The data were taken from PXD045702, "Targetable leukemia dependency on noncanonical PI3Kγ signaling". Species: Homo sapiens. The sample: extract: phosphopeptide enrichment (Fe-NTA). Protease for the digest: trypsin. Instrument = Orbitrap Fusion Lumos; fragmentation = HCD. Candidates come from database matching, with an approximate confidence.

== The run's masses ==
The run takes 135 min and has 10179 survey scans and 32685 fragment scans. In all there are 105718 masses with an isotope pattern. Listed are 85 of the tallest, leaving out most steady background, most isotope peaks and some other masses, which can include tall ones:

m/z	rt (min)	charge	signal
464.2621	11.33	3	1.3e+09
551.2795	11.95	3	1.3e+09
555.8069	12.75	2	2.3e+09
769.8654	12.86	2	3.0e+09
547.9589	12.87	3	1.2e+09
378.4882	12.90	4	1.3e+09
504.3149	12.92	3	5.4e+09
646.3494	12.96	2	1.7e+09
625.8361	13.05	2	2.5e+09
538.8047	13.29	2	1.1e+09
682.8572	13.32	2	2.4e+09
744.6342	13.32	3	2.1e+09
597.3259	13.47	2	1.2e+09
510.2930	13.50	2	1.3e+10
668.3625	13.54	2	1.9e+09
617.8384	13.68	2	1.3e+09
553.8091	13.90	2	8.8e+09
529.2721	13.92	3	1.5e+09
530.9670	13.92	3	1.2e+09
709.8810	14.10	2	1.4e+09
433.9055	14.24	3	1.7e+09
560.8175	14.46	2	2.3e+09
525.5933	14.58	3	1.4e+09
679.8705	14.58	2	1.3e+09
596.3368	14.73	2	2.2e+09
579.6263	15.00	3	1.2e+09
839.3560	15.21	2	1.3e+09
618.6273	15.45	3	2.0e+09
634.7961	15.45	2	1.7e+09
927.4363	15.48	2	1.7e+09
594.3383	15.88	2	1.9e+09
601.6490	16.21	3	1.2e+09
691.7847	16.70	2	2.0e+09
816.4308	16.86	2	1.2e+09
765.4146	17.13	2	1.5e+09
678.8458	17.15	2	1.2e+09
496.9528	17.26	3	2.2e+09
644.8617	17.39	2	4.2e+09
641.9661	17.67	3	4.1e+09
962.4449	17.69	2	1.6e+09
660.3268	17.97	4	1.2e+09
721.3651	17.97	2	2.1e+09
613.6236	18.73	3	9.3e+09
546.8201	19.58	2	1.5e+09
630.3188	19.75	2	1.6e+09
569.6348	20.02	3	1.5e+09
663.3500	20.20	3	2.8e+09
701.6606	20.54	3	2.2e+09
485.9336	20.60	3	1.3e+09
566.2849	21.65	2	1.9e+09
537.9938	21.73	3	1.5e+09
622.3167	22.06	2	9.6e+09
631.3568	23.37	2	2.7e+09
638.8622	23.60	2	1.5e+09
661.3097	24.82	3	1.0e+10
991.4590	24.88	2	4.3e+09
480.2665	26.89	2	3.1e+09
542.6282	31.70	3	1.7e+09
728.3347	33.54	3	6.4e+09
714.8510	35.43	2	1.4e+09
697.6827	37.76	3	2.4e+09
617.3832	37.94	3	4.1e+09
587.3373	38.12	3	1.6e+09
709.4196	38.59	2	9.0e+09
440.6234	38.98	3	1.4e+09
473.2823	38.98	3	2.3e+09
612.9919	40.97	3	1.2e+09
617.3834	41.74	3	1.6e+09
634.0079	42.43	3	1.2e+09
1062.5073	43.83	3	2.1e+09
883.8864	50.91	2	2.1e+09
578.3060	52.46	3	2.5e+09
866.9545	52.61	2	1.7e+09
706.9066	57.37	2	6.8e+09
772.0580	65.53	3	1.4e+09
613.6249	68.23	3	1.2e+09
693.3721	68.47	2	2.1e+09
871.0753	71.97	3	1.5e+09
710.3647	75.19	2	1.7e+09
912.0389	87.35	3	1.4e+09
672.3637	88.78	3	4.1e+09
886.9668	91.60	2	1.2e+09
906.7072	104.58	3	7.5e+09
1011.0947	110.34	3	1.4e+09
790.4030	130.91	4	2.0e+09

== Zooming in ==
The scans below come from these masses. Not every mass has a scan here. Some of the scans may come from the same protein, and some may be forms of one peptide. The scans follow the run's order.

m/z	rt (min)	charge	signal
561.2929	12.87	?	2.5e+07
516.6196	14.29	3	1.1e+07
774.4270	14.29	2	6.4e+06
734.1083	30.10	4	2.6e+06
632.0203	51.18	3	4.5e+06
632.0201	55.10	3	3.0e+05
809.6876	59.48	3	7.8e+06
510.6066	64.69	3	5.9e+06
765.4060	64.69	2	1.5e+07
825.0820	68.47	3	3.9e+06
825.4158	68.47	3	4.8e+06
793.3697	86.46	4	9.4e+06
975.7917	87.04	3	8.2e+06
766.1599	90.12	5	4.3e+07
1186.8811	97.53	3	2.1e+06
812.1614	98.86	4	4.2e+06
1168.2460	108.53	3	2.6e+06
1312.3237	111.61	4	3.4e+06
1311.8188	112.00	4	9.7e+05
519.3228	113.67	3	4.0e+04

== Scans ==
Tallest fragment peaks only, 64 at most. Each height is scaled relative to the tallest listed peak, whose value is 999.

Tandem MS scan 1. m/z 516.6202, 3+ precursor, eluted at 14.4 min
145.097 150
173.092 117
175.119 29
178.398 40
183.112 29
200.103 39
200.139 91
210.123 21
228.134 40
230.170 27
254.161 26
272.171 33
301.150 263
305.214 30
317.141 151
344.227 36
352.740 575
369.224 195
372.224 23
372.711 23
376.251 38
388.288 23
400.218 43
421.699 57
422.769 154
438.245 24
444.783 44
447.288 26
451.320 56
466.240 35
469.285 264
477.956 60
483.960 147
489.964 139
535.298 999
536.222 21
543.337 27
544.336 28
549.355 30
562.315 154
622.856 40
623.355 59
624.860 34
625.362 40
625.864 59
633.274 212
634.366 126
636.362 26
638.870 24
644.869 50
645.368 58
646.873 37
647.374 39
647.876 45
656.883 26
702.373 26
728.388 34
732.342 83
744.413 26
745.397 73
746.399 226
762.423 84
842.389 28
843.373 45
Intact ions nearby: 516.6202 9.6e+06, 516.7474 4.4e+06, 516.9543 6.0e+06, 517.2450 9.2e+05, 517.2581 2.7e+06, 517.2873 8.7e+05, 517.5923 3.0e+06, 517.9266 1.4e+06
Interpretation: (+304.21)-AADTT(+79.97)PRK(+304.21)
How sure: probable, 85%
Not ruled out: (+304.21)-AADT(+79.97)TPRK(+304.21) (unlikely, 10%)
Fragment matches (first sequence): y(1) (451.320); y(3)++ (352.740); b(1) (376.251); b(2) (447.288); b(3) (562.315); y(3)-NH3++ (344.227); y(5)-H3PO4++ (444.783); b(5)-H3PO4 (746.399); precursor-H3PO4+++ (483.960); int TT(+79.97)PR (536.222); whole tag (305.214)

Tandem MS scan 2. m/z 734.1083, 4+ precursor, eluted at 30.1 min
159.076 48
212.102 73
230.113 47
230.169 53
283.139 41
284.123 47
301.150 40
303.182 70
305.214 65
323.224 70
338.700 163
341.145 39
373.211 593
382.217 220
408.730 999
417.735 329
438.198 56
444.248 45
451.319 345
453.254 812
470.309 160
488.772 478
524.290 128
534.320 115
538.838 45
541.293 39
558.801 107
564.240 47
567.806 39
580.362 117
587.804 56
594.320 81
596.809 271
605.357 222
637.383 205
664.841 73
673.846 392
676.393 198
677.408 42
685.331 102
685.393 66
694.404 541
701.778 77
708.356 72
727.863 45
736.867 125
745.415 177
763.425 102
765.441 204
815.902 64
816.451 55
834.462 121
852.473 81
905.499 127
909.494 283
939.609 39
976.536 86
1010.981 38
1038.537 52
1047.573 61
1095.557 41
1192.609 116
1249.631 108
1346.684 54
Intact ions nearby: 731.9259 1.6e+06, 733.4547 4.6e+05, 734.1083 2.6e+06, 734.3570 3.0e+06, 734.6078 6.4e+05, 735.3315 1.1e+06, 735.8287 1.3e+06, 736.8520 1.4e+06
Interpretation: (+304.21)-SAAAASAAAASAASGS(+79.97)PGPGEGSAGGEK(+304.21)
How sure: likely, 80%
Not ruled out: (+304.21)-SAAAASAAAAS(+79.97)AASGSPGPGEGSAGGEK(+304.21) (unlikely, 15%)
Fragment matches (first sequence): y(1) (451.319); y(2) (580.362); y(3) (637.383); y(4) (694.404); y(5) (765.441); y(6) (852.473); y(7) (909.494); y(8) (1038.537); y(9) (1095.557); y(10) (1192.609); y(10)++ (596.809); y(11) (1249.631); y(12) (1346.684); y(12)++ (673.846); b(3) (534.320); b(4) (605.357); b(5) (676.393); b(6) (763.425); b(7) (834.462); b(8) (905.499); b(9) (976.536); b(10) (1047.573); y(4)-H2O++ (338.700); y(6)-H2O++ (417.735); y(10)-H2O++ (587.804); y(12)-H2O++ (664.841); y(13)-H3PO4++ (708.356); y(14)-H3PO4++ (736.867); y(16)-H3PO4++ (815.902); b(6)-H2O (745.415); b(7)-H2O (816.451); int AS (159.076); int GPG (212.102); int AAS (230.113); int PGE (284.123); int AAAS (301.150); int GPGE (341.145); int PGPGE (438.198); whole tag (305.214)

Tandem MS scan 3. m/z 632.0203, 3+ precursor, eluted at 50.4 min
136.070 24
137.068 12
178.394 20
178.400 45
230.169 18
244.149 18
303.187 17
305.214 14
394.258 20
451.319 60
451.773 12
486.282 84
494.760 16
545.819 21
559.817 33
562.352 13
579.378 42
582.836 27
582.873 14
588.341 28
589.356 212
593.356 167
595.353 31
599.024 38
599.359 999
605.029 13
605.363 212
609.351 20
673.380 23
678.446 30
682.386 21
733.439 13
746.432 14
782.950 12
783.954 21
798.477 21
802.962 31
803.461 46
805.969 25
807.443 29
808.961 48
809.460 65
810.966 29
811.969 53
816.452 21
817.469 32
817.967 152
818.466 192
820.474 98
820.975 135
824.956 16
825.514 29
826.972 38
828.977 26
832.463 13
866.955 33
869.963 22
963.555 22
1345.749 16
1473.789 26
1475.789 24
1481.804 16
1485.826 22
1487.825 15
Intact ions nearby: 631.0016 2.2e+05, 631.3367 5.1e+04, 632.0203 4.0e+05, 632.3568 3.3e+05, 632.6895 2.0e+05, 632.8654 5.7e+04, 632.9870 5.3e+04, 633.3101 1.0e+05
Interpretation: (+304.21)-GSRPLSS(+79.97)FVQK(+304.21)
How sure: probable, 95%
Not ruled out: (+304.21)-GSRPLS(+79.97)SFVQK(+304.21) (unlikely, 5%)
Fragment matches (first sequence): y(1) (451.319); y(2) (579.378); y(3) (678.446); y(4) (825.514); b(3) (605.363); b(3)++ (303.187); b(6)++ (451.773); y(2)-NH3 (562.352); b(3)-NH3 (588.341); b(5)-NH3 (798.477); b(7)-H3PO4++ (486.282); b(8)-H3PO4++ (559.817); b(9)-H3PO4++ (609.351); b(10)-H3PO4 (1345.749); b(10)-H3PO4++ (673.380); precursor-H3PO4+++ (599.359); whole tag (305.214)

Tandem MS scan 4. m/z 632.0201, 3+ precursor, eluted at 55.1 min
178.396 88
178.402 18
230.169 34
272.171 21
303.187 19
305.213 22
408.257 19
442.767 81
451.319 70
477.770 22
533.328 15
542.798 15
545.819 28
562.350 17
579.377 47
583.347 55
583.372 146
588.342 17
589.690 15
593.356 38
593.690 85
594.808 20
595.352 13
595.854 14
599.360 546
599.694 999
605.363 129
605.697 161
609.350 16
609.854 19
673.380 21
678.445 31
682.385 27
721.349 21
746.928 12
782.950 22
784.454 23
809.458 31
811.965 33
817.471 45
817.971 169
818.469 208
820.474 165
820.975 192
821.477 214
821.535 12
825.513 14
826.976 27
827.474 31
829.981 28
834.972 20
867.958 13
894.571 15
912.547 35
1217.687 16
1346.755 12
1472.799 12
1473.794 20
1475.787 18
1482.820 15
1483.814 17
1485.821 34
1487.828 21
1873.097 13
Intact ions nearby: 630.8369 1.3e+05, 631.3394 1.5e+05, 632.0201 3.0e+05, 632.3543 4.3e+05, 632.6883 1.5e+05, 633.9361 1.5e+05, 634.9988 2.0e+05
The same precursor as scan 3, but 5 min later. A modification may sit on another residue here, which would move the fragments between the two sites. Shared peaks include that scan's b(3), b(3)++, y(1), y(2), y(3) and y(4).
Interpretation: (+304.21)-GSRPLS(+79.97)SFVQK(+304.21)
How sure: confident, 99%
Not ruled out: none in contention
Fragment matches: y(1) (451.319); y(2) (579.377); y(3) (678.445); y(4) (825.513); y(5) (912.547); b(3) (605.363); b(3)++ (303.187); b(5)++ (408.257); y(2)-NH3 (562.350); b(3)-NH3 (588.342); b(6)-H3PO4++ (442.767); b(9)-H3PO4 (1217.687); b(9)-H3PO4++ (609.350); b(10)-H3PO4++ (673.380); precursor-H3PO4+++ (599.360); whole tag (305.213); precursor-H3PO4+++ isotope (599.694); b(9)-H3PO4++ isotope (609.854)

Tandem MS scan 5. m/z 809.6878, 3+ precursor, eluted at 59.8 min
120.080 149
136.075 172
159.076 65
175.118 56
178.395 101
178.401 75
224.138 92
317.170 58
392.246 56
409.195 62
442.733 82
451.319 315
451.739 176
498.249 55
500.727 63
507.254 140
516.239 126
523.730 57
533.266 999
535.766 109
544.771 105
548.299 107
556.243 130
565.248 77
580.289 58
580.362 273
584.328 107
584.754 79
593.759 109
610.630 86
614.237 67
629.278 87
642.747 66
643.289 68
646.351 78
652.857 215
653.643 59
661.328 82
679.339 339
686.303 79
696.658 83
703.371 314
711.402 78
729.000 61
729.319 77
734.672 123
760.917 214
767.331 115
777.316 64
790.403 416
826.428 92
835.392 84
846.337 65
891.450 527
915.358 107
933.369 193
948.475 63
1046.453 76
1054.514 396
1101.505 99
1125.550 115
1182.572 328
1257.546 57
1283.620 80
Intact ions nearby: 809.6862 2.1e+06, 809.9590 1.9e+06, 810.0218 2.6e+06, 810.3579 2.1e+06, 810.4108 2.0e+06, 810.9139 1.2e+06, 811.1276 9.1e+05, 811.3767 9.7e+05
Interpretation: (+304.21)-SS(+79.97)SMS(+79.97)SLTGAYTSGIPSSSR
How sure: unlikely, 35%
Not ruled out: (+304.21)-SSS(+79.97)MS(+79.97)SLTGAYTSGIPSSSR (unlikely, 30%); (+304.21)-SS(+79.97)SMSS(+79.97)LTGAYTSGIPSSSR (unlikely, 15%); (+304.21)-SSS(+79.97)MSS(+79.97)LTGAYTSGIPSSSR (unlikely, 10%)
Fragment matches (first sequence): y(1) (175.118); y(5) (533.266); y(6) (646.351); y(7) (703.371); y(8) (790.403); y(9) (891.450); y(10) (1054.514); y(11) (1125.550); y(12) (1182.572); y(13) (1283.620); b(1) (392.246); b(4) (777.316); y(5)-NH3 (516.239); b(3)-H3PO4 (548.299); b(4)-H3PO4 (679.339); b(5)-H3PO4 (846.337); b(6)-H3PO4 (933.369); b(7)-H3PO4 (1046.453); int TG (159.076); Y immonium (136.075)

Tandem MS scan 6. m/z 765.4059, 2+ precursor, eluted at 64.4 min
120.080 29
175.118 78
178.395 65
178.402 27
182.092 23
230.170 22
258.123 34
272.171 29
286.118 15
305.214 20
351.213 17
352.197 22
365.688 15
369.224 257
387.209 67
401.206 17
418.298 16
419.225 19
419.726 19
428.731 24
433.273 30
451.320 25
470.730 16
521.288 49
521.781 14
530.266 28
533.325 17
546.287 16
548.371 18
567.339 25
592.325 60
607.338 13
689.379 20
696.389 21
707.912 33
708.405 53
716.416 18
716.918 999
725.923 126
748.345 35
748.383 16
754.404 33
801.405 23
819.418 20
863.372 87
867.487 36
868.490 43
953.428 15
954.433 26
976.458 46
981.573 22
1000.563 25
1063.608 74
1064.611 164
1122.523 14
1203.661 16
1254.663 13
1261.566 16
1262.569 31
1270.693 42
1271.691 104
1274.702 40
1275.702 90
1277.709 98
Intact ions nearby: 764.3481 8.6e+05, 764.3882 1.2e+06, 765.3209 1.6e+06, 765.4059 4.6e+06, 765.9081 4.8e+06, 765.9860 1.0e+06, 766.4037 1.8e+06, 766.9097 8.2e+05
Interpretation: (+304.21)-QSSFILT(+79.97)PPR
How sure: confident, 99%
Not ruled out: none in contention
Fragment matches: y(1) (175.118); y(2) (272.171); y(3) (369.224); b(1) (433.273); b(3) (607.338); b(4) (754.404); b(5) (867.487); y(3)-H2O (351.213); y(3)-NH3 (352.197); b(7)-H3PO4 (1063.608); precursor-H3PO4++ (716.416); F immonium (120.080); whole tag (305.214)

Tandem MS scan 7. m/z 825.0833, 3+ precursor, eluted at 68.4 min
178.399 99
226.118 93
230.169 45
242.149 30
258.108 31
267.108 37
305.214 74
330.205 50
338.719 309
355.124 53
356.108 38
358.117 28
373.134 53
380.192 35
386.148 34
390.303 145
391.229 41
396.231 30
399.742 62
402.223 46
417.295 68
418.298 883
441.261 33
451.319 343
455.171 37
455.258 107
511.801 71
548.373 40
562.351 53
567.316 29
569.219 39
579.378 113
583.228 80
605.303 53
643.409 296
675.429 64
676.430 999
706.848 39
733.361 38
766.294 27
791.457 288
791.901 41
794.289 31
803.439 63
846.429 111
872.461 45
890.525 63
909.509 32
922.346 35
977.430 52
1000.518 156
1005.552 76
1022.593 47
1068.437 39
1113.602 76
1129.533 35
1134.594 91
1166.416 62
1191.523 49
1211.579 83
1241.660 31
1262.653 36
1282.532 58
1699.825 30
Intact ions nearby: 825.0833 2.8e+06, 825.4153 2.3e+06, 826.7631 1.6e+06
Interpretation: (+304.21)-IPQC(+57.02)S(+79.97)QLQEDVDPQK(+304.21)
How sure: confident, 99%
Not ruled out: none in contention
Fragment matches: y(1) (451.319); y(2) (579.378); y(3) (676.430); y(3)++ (338.719); y(4) (791.457); y(4)++ (396.231); y(5) (890.525); y(6) (1005.552); y(7) (1134.594); y(8) (1262.653); b(1) (418.298); b(3) (643.409); b(4) (803.439); b(7) (1211.579); y(2)-NH3 (562.351); y(3)-NH3++ (330.205); b(5)-H3PO4 (872.461); b(6)-H3PO4 (1000.518); b(7)-H3PO4 (1113.602); b(8)-H3PO4 (1241.660); b(12)-H3PO4 (1699.825); a(1) (390.303); int PQ (226.118); int QL (242.149); int QE (258.108); int QED-H2O (355.124); int QED (373.134); int PQC(+57.02) (386.148); int PQC(+57.02)S(+79.97)QL (794.289); whole tag (305.214)

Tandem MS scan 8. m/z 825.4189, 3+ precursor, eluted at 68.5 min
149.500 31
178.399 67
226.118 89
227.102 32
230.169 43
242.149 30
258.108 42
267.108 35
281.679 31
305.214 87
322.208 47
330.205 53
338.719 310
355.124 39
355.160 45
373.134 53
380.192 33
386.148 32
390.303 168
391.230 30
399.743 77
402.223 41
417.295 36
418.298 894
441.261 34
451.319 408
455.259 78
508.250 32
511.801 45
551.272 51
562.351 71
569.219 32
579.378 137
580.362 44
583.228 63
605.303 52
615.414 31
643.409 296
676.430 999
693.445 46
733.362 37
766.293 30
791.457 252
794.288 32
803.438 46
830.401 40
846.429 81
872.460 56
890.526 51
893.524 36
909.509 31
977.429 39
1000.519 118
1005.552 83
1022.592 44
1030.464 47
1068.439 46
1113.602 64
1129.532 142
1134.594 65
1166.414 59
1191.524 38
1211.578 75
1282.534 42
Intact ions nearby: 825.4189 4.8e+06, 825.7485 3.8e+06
Interpretation: (+304.21)-IPQC(+57.02)S(+79.97)QLQEDVDPQK(+304.21) via the M+1 peak
How sure: confident, 99%
Not ruled out: none in contention
Fragment matches: y(1) (451.319); y(2) (579.378); y(3) (676.430); y(3)++ (338.719); y(4) (791.457); y(5) (890.526); y(6) (1005.552); y(7) (1134.594); b(1) (418.298); b(3) (643.409); b(4) (803.438); b(7) (1211.578); y(2)-NH3 (562.351); y(2)-NH3++ (281.679); y(3)-NH3++ (330.205); b(5)-H3PO4 (872.460); b(6)-H3PO4 (1000.519); b(7)-H3PO4 (1113.602); a(1) (390.303); a(3) (615.414); int PQ (226.118); int QL (242.149); int QE (258.108); int QED-H2O (355.124); int QED (373.134); int PQC(+57.02) (386.148); int PQC(+57.02)S(+79.97)QL (794.288); whole tag (305.214)

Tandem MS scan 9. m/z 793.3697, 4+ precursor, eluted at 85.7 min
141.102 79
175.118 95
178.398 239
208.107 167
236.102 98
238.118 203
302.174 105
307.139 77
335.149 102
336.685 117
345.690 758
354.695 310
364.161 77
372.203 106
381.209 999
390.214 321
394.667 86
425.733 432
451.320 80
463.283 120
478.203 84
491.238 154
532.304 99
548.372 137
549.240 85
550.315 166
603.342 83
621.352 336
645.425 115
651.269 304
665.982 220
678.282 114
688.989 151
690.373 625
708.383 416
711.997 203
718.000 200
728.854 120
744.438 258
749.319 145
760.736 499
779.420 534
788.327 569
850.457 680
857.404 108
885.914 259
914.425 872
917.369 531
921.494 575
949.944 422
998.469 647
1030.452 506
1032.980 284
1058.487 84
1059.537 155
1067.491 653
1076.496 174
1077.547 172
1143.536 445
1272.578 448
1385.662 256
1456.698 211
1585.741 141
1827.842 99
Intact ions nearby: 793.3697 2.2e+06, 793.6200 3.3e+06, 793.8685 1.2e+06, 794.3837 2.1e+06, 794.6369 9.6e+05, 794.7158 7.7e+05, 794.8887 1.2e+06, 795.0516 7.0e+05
Interpretation: (+304.21)-SASASAAASS(+79.97)PAGGGAEALELLEHC(+57.02)GVC(+57.02)R
How sure: probable, 95%
Not ruled out: none in contention
Fragment matches: y(1) (175.118); y(2) (335.149); y(4) (491.238); y(5) (651.269); y(6) (788.327); y(6)++ (394.667); y(7) (917.369); y(8) (1030.452); y(9) (1143.536); y(11) (1385.662); y(12) (1456.698); y(12)++ (728.854); y(15)++ (857.404); y(16)++ (885.914); y(17) (1827.842); y(17)++ (914.425); y(18)++ (949.944); y(19)++ (998.469); y(19)+++ (665.982); b(2) (463.283); b(3) (550.315); b(4) (621.352); b(5) (708.383); b(6) (779.420); b(7) (850.457); b(8) (921.494); b(11) (1272.578); y(20)-H3PO4++ (1032.980); y(21)-H3PO4++ (1076.496); b(3)-H2O (532.304); b(4)-H2O (603.342); b(5)-H2O (690.373); b(10)-H3PO4 (1077.547)

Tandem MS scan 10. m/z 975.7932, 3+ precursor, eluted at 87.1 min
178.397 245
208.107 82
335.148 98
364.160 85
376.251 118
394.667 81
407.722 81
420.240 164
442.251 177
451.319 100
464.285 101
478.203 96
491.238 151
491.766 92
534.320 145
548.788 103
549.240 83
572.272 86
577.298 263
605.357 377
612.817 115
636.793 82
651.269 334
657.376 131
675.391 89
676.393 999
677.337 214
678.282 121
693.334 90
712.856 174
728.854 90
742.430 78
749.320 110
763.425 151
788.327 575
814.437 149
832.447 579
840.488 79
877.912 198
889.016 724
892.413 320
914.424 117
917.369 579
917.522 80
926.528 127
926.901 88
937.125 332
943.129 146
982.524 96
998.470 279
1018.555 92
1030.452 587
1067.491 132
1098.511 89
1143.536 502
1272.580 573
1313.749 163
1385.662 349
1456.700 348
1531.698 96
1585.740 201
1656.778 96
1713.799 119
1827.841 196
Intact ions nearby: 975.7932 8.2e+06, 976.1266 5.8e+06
Compared with scan 9, the neutral mass is about 245.09 Da lighter. Shared peaks include scan 9's y(8), y(9), y(11), y(12), y(12)++, y(17), y(17)++ and y(19)++. Shifted by that mass: scan 9's b(4) to 376.251 (b(1) here), b(6) to 534.320 (b(3) here), b(7) to 605.357 (b(4) here), b(8) to 676.393 (b(5) here).
Interpretation: (+304.21)-ASAAASS(+79.97)PAGGGAEALELLEHC(+57.02)GVC(+57.02)R
How sure: confident, 99%
Not ruled out: none in contention
Fragment matches: y(2) (335.148); y(4) (491.238); y(5) (651.269); y(6) (788.327); y(6)++ (394.667); y(7) (917.369); y(8) (1030.452); y(9) (1143.536); y(9)++ (572.272); y(10) (1272.580); y(10)++ (636.793); y(11) (1385.662); y(11)++ (693.334); y(12) (1456.700); y(12)++ (728.854); y(13) (1585.740); y(14) (1656.778); y(15) (1713.799); y(17) (1827.841); y(17)++ (914.424); y(19)++ (998.470); b(1) (376.251); b(3) (534.320); b(4) (605.357); b(5) (676.393); b(6) (763.425); b(9) (1098.511); b(7)-H3PO4 (832.447); precursor-H3PO4+++ (943.129)

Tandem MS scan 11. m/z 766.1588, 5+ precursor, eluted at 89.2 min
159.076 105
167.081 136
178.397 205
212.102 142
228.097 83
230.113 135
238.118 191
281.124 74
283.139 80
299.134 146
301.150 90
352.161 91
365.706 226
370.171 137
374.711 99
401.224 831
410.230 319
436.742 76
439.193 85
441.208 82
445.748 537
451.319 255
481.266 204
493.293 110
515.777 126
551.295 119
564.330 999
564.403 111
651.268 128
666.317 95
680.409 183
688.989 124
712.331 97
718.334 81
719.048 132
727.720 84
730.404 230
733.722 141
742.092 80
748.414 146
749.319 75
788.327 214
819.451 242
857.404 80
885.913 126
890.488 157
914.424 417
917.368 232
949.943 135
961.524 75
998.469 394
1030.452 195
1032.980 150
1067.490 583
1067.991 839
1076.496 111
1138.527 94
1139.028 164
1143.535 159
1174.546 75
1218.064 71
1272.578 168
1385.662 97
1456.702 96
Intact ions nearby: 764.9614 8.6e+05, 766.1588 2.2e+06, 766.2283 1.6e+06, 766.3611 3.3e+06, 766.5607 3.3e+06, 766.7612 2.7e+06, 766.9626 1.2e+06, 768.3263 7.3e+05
Relative to scan 9, the neutral mass is about 656.31 Da heavier. The peaks in common include that scan's y(9), y(11), y(12), y(15)++, y(16)++, y(17)++, y(18)++ and y(19)++.
Interpretation: (+304.21)-STAPSAAASASASAAASS(+79.97)PAGGGAEALELLEHC(+57.02)GVC(+57.02)R
How sure: likely, 75%
Not ruled out: (+304.21)-STAPSAAAS(+79.97)ASASAAASSPAGGGAEALELLEHC(+57.02)GVC(+57.02)R (unlikely, 20%)
Fragment matches (first sequence): y(5) (651.268); y(6) (788.327); y(7) (917.368); y(8) (1030.452); y(9) (1143.535); y(10) (1272.578); y(11) (1385.662); y(12) (1456.702); y(15)++ (857.404); y(16)++ (885.913); y(17)++ (914.424); y(18)++ (949.943); y(19)++ (998.469); b(2) (493.293); b(3) (564.330); b(5) (748.414); b(6) (819.451); b(7) (890.488); b(8) (961.524); y(20)-H3PO4++ (1032.980); y(21)-H3PO4++ (1076.496); b(5)-H2O (730.404); int SAA-H2O (212.102); int SAA (230.113); int PAGG (283.139); int SAAA (301.150)

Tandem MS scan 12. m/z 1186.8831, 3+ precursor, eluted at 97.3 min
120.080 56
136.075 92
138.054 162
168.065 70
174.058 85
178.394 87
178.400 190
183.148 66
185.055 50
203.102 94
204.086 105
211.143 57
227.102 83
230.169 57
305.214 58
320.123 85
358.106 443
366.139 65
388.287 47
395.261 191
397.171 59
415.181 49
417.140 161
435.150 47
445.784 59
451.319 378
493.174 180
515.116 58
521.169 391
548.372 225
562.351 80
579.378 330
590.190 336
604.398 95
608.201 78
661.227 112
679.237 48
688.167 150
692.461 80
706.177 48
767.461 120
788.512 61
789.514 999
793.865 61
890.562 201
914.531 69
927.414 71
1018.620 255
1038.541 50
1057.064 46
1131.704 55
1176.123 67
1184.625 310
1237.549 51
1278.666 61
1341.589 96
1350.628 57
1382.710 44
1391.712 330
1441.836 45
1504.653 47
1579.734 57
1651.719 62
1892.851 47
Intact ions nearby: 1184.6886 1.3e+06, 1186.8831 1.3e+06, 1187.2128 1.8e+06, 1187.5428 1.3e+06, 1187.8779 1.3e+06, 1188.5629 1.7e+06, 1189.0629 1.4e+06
Interpretation: (+42.01)-MDS(+79.97)YSAPESTPSASSRPEDYFIGATPLQK(+304.21)
How sure: confident, 98%
Not ruled out: none in contention
Fragment matches: y(1) (451.319); y(2) (579.378); y(3) (692.461); y(4) (789.514); y(4)++ (395.261); y(5) (890.562); y(5)++ (445.784); y(7) (1018.620); y(8) (1131.704); y(10) (1441.836); y(16)++ (1057.064); y(19)++ (1184.625); y(21)++ (1278.666); y(23)++ (1391.712); b(1) (174.058); b(5) (706.177); y(2)-NH3 (562.351); y(23)-H2O++ (1382.710); b(3)-H3PO4 (358.106); b(4)-H3PO4 (521.169); b(5)-H3PO4 (608.201); b(5)-H2O (688.167); b(6)-H3PO4 (679.237); int PL-CO (183.148); int PL (211.143); int PE (227.102); int PEST (415.181); F immonium (120.080); Y immonium (136.075); whole tag (305.214)

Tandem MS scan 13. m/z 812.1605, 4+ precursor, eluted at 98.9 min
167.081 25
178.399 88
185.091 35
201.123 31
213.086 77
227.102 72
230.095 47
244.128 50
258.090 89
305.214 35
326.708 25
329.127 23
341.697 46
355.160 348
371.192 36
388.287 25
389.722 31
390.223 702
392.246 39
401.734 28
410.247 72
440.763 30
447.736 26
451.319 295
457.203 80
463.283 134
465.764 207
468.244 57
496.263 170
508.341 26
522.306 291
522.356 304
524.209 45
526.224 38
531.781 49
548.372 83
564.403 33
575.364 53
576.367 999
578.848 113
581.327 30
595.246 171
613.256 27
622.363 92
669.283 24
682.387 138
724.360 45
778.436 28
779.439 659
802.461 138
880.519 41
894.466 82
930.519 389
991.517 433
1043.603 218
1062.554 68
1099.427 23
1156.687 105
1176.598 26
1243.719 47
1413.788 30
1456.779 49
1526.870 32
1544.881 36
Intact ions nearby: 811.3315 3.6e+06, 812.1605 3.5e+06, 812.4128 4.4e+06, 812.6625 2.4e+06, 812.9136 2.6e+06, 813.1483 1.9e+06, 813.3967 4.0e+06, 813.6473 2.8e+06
Interpretation: (+304.21)-SAIPEQIISSTLSS(+79.97)PSSNAPDPC(+57.02)AK(+304.21)
How sure: likely, 70%
Not ruled out: (+304.21)-SAIPEQIISSTLS(+79.97)SPSSNAPDPC(+57.02)AK(+304.21) (unlikely, 15%); (+304.21)-SAIPEQIISS(+79.97)TLSSPSSNAPDPC(+57.02)AK(+304.21) (unlikely, 5%)
Fragment matches (first sequence): y(1) (451.319); y(2) (522.356); y(3) (682.387); y(3)++ (341.697); y(4) (779.439); y(4)++ (390.223); y(5) (894.466); y(5)++ (447.736); y(6) (991.517); y(6)++ (496.263); y(7) (1062.554); y(7)++ (531.781); y(8) (1176.598); y(11)++ (724.360); b(1) (392.246); b(2) (463.283); b(3) (576.367); b(5) (802.461); b(6) (930.519); b(7) (1043.603); b(8) (1156.687); b(9) (1243.719); b(12) (1544.881); b(11)-H2O (1413.788); b(12)-H2O (1526.870); a(3) (548.372); int PS-H2O (167.081); int PS (185.091); int IS (201.123); int PD (213.086); int PE (227.102); int PC(+57.02)-CO (230.095); int PC(+57.02) (258.090); int PC(+57.02)A (329.127); int PEQ (355.160); int EQI (371.192); int PSSNA (457.203); int IPEQ (468.244); int PEQII (581.327); whole tag (305.214)

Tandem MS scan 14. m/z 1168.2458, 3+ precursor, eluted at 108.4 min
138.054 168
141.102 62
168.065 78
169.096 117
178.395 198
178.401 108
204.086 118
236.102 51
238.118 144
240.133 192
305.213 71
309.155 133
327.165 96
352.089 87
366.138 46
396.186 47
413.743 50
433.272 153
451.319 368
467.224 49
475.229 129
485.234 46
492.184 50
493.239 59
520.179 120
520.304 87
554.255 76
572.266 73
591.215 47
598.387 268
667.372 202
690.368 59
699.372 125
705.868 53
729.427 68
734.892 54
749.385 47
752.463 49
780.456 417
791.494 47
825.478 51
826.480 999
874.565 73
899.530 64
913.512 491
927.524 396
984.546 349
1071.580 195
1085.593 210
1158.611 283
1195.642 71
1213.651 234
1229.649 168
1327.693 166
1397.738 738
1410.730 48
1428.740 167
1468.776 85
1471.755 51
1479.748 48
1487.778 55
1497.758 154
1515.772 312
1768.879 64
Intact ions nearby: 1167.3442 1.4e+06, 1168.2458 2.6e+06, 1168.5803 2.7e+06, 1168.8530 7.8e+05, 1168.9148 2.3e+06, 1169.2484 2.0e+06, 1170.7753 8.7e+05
Interpretation: (+304.21)-QSFLFGTQNTSPSS(+79.97)PAAPAASSASPMFK(+304.21)
How sure: possible, 60%
Not ruled out: (+304.21)-QSFLFGTQNTS(+79.97)PSSPAAPAASSASPMFK(+304.21) (unlikely, 20%); (+304.21)-QSFLFGTQNTSPS(+79.97)SPAAPAASSASPMFK(+304.21) (unlikely, 15%)
Fragment matches (first sequence): y(1) (451.319); y(2) (598.387); y(3) (729.427); y(4) (826.480); y(4)++ (413.743); y(5) (913.512); y(7) (1071.580); y(8) (1158.611); y(9) (1229.649); y(11) (1397.738); y(11)++ (699.372); y(12) (1468.776); y(12)++ (734.892); b(1) (433.272); b(2) (520.304); b(3) (667.372); b(4) (780.456); b(5) (927.524); b(6) (984.546); b(7) (1085.593); b(8) (1213.651); b(9) (1327.693); b(10) (1428.740); b(11) (1515.772); y(11)-H2O++ (690.368); b(8)-H2O (1195.642); b(10)-H2O (1410.730); b(11)-H2O (1497.758); b(14)-H3PO4 (1768.879); a(4) (752.463); a(5) (899.530); a(11) (1487.778); int PA-CO (141.102); int PA (169.096); int PAA (240.133); int PAAS (327.165); int PSS(+79.97) (352.089); int PAASSA (485.234); int PSS(+79.97)PA (520.179); int PSS(+79.97)PAA (591.215); whole tag (305.213)

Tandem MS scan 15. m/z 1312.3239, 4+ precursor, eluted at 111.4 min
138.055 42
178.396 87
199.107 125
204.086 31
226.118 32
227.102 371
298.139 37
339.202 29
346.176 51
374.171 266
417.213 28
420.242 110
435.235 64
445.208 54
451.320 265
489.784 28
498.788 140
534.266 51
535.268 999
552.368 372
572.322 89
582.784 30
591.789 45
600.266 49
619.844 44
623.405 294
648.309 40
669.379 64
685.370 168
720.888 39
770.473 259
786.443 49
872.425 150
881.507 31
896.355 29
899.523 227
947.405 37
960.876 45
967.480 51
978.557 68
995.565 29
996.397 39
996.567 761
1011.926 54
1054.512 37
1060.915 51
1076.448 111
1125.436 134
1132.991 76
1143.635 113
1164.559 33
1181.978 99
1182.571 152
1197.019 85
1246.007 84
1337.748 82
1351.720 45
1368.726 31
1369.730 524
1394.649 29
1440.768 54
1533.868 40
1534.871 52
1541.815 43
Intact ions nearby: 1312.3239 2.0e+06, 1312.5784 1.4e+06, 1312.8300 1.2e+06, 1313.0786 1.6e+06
Interpretation: (+304.21)-DDPPTHSQPDS(+79.97)DDEAEEIQWS(+79.97)DDENTATLTAPEFPEFATK(+304.21) via the M+2 peak
How sure: possible, 45%
Not ruled out: (+304.21)-DDPPTHSQPDS(+79.97)DDEAEEIQWSDDENT(+79.97)ATLTAPEFPEFATK(+304.21) via the M+2 peak (unlikely, 30%); (+304.21)-DDPPTHSQPDS(+79.97)DDEAEEIQWSDDENTAT(+79.97)LTAPEFPEFATK(+304.21) via the M+2 peak (unlikely, 20%)
Fragment matches (first sequence): y(1) (451.320); y(2) (552.368); y(3) (623.405); y(4) (770.473); y(5) (899.523); y(6) (996.567); y(6)++ (498.788); y(7) (1143.635); y(7)++ (572.322); y(9) (1369.730); y(9)++ (685.370); y(10) (1440.768); y(10)++ (720.888); y(11) (1541.815); b(1) (420.242); b(2) (535.268); b(6) (967.480); b(7) (1054.512); b(8) (1182.571); b(8)++ (591.789); b(10) (1394.649); b(13)++ (896.355); b(14)++ (960.876); b(15)++ (996.397); b(16)++ (1060.915); b(17)++ (1125.436); b(18)++ (1181.978); b(19)++ (1246.007); y(5)-H2O (881.507); y(6)-H2O (978.557); y(6)-H2O++ (489.784); y(9)-H2O (1351.720); b(8)-H2O (1164.559); b(8)-H2O++ (582.784); b(15)-H3PO4++ (947.405); b(16)-H3PO4++ (1011.926); b(17)-H3PO4++ (1076.448); b(18)-H3PO4++ (1132.991); b(19)-H3PO4++ (1197.019); int PT (199.107); int QP (226.118); int PE (227.102); int APE (298.139); int PEF (374.171); int APEF (445.208); int PEFPE (600.266); int PPTHSQ (648.309)

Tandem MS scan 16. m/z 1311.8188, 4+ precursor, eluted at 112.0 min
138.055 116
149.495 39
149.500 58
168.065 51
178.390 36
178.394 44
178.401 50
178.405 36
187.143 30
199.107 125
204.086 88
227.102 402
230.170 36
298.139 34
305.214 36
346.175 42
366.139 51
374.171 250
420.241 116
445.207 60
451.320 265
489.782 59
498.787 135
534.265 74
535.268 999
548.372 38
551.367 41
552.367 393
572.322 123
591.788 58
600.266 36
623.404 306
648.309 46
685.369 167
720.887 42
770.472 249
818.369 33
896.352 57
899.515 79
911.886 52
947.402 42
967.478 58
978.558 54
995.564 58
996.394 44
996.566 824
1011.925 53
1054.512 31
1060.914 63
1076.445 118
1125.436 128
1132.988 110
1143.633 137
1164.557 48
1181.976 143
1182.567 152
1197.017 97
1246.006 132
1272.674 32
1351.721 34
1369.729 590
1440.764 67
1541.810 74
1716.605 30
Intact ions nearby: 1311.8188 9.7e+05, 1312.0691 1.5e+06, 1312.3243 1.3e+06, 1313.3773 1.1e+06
Interpretation: (+304.21)-DDPPTHSQPDS(+79.97)DDEAEEIQWS(+79.97)DDENTATLTAPEFPEFATK(+304.21)
How sure: possible, 45%
Not ruled out: (+304.21)-DDPPTHSQPDS(+79.97)DDEAEEIQWSDDENT(+79.97)ATLTAPEFPEFATK(+304.21) (unlikely, 30%); (+304.21)-DDPPTHSQPDS(+79.97)DDEAEEIQWSDDENTAT(+79.97)LTAPEFPEFATK(+304.21) (unlikely, 20%)
Fragment matches (first sequence): y(1) (451.320); y(2) (552.367); y(3) (623.404); y(4) (770.472); y(5) (899.515); y(6) (996.566); y(6)++ (498.787); y(7) (1143.633); y(7)++ (572.322); y(8) (1272.674); y(9) (1369.729); y(9)++ (685.369); y(10) (1440.764); y(10)++ (720.887); y(11) (1541.810); b(1) (420.241); b(2) (535.268); b(6) (967.478); b(7) (1054.512); b(8) (1182.567); b(8)++ (591.788); b(13)++ (896.352); b(15)++ (996.394); b(16)++ (1060.914); b(17)++ (1125.436); b(18)++ (1181.976); b(19)++ (1246.006); y(6)-H2O (978.558); y(6)-H2O++ (489.782); y(9)-H2O (1351.721); b(8)-H2O (1164.557); b(14)-H3PO4++ (911.886); b(15)-H3PO4++ (947.402); b(16)-H3PO4++ (1011.925); b(17)-H3PO4++ (1076.445); b(18)-H3PO4++ (1132.988); b(19)-H3PO4++ (1197.017); int PT (199.107); int PE (227.102); int APE (298.139); int PEF (374.171); int APEF (445.207); int PEFPE (600.266); int PPTHSQ (648.309); whole tag (305.214)

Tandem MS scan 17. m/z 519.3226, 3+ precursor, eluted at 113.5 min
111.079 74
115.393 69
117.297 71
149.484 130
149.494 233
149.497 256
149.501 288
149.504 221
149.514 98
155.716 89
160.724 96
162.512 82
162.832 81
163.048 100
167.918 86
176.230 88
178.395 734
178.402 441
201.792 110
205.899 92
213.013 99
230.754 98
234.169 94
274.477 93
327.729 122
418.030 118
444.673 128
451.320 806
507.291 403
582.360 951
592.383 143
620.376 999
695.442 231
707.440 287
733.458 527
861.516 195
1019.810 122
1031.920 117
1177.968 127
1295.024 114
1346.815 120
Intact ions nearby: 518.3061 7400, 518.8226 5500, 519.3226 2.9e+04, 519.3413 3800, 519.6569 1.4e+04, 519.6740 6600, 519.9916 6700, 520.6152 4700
Interpretation: (+304.21)-MAILQIMK(+304.21)
How sure: probable, 95%
Not ruled out: none in contention
Fragment matches: y(1) (451.320); y(2) (582.360); y(3) (695.442); b(2) (507.291); b(3) (620.376); b(4) (733.458); b(5) (861.516); a(3) (592.383)

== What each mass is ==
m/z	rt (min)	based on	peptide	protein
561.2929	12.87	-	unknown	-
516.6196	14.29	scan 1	(+304.21)-AADTT(+79.97)PRK(+304.21) (site uncertain)	POM121C (or a close relative)
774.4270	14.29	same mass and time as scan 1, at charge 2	(+304.21)-AADTT(+79.97)PRK(+304.21) (site uncertain)	POM121C (or a close relative)
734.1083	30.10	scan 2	(+304.21)-SAAAASAAAASAASGS(+79.97)PGPGEGSAGGEK(+304.21) (site uncertain)	TRIM28
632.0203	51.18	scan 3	(+304.21)-GSRPLSS(+79.97)FVQK(+304.21) (site uncertain)	POM121C
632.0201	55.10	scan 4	(+304.21)-GSRPLS(+79.97)SFVQK(+304.21)	POM121C
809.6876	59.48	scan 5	(+304.21)-SS(+79.97)SMS(+79.97)SLTGAYTSGIPSSSR (site uncertain)	POM121C
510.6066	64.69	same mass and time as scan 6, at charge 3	(+304.21)-QSSFILT(+79.97)PPR	CENPL
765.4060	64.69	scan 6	(+304.21)-QSSFILT(+79.97)PPR	CENPL
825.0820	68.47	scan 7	(+304.21)-IPQC(+57.02)S(+79.97)QLQEDVDPQK(+304.21)	CENPL
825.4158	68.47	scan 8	(+304.21)-IPQC(+57.02)S(+79.97)QLQEDVDPQK(+304.21) via the M+1 peak	CENPL
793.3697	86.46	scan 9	(+304.21)-SASASAAASS(+79.97)PAGGGAEALELLEHC(+57.02)GVC(+57.02)R	TRIM28
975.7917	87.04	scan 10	(+304.21)-ASAAASS(+79.97)PAGGGAEALELLEHC(+57.02)GVC(+57.02)R	TRIM28
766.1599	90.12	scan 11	(+304.21)-STAPSAAASASASAAASS(+79.97)PAGGGAEALELLEHC(+57.02)GVC(+57.02)R (site uncertain)	TRIM28
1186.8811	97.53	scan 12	(+42.01)-MDS(+79.97)YSAPESTPSASSRPEDYFIGATPLQK(+304.21)	CENPL
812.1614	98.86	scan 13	(+304.21)-SAIPEQIISSTLSS(+79.97)PSSNAPDPC(+57.02)AK(+304.21) (site uncertain)	POM121C (or a close relative)
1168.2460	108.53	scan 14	(+304.21)-QSFLFGTQNTSPSS(+79.97)PAAPAASSASPMFK(+304.21) (site uncertain)	POM121C (or a close relative)
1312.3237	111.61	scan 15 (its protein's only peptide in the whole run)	(+304.21)-DDPPTHSQPDS(+79.97)DDEAEEIQWS(+79.97)DDENTATLTAPEFPEFATK(+304.21) via the M+2 peak (site uncertain)	CDC123 (rests on one peptide)
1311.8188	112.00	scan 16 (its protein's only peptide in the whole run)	(+304.21)-DDPPTHSQPDS(+79.97)DDEAEEIQWS(+79.97)DDENTATLTAPEFPEFATK(+304.21) (site uncertain)	CDC123 (rests on one peptide)
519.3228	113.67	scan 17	(+304.21)-MAILQIMK(+304.21)	TRIM28

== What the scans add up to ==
- Scans 1, 3, 4, 5, 13 and 14: 5 peptides of Nuclear envelope pore membrane protein POM 121C (POM121C, A8CG34). These scans cover residues 75-85, 262-286, 368-387, 458-465 and 679-706 of its 1229 residues. 3 of the peptides could also come from a close relative.
- Scans 2, 9, 10, 11 and 17: 5 peptides of Transcription intermediary factor 1-beta (TRIM28, Q13263). These scans cover residues 4-31, 33-69 and 297-304 of its 835 residues.
- Scans 6, 7, 8 and 12: 3 peptides of Centromere protein L (CENPL, Q8N0S6). These scans cover residues 1-29, 37-46 and 49-63 of its 344 residues.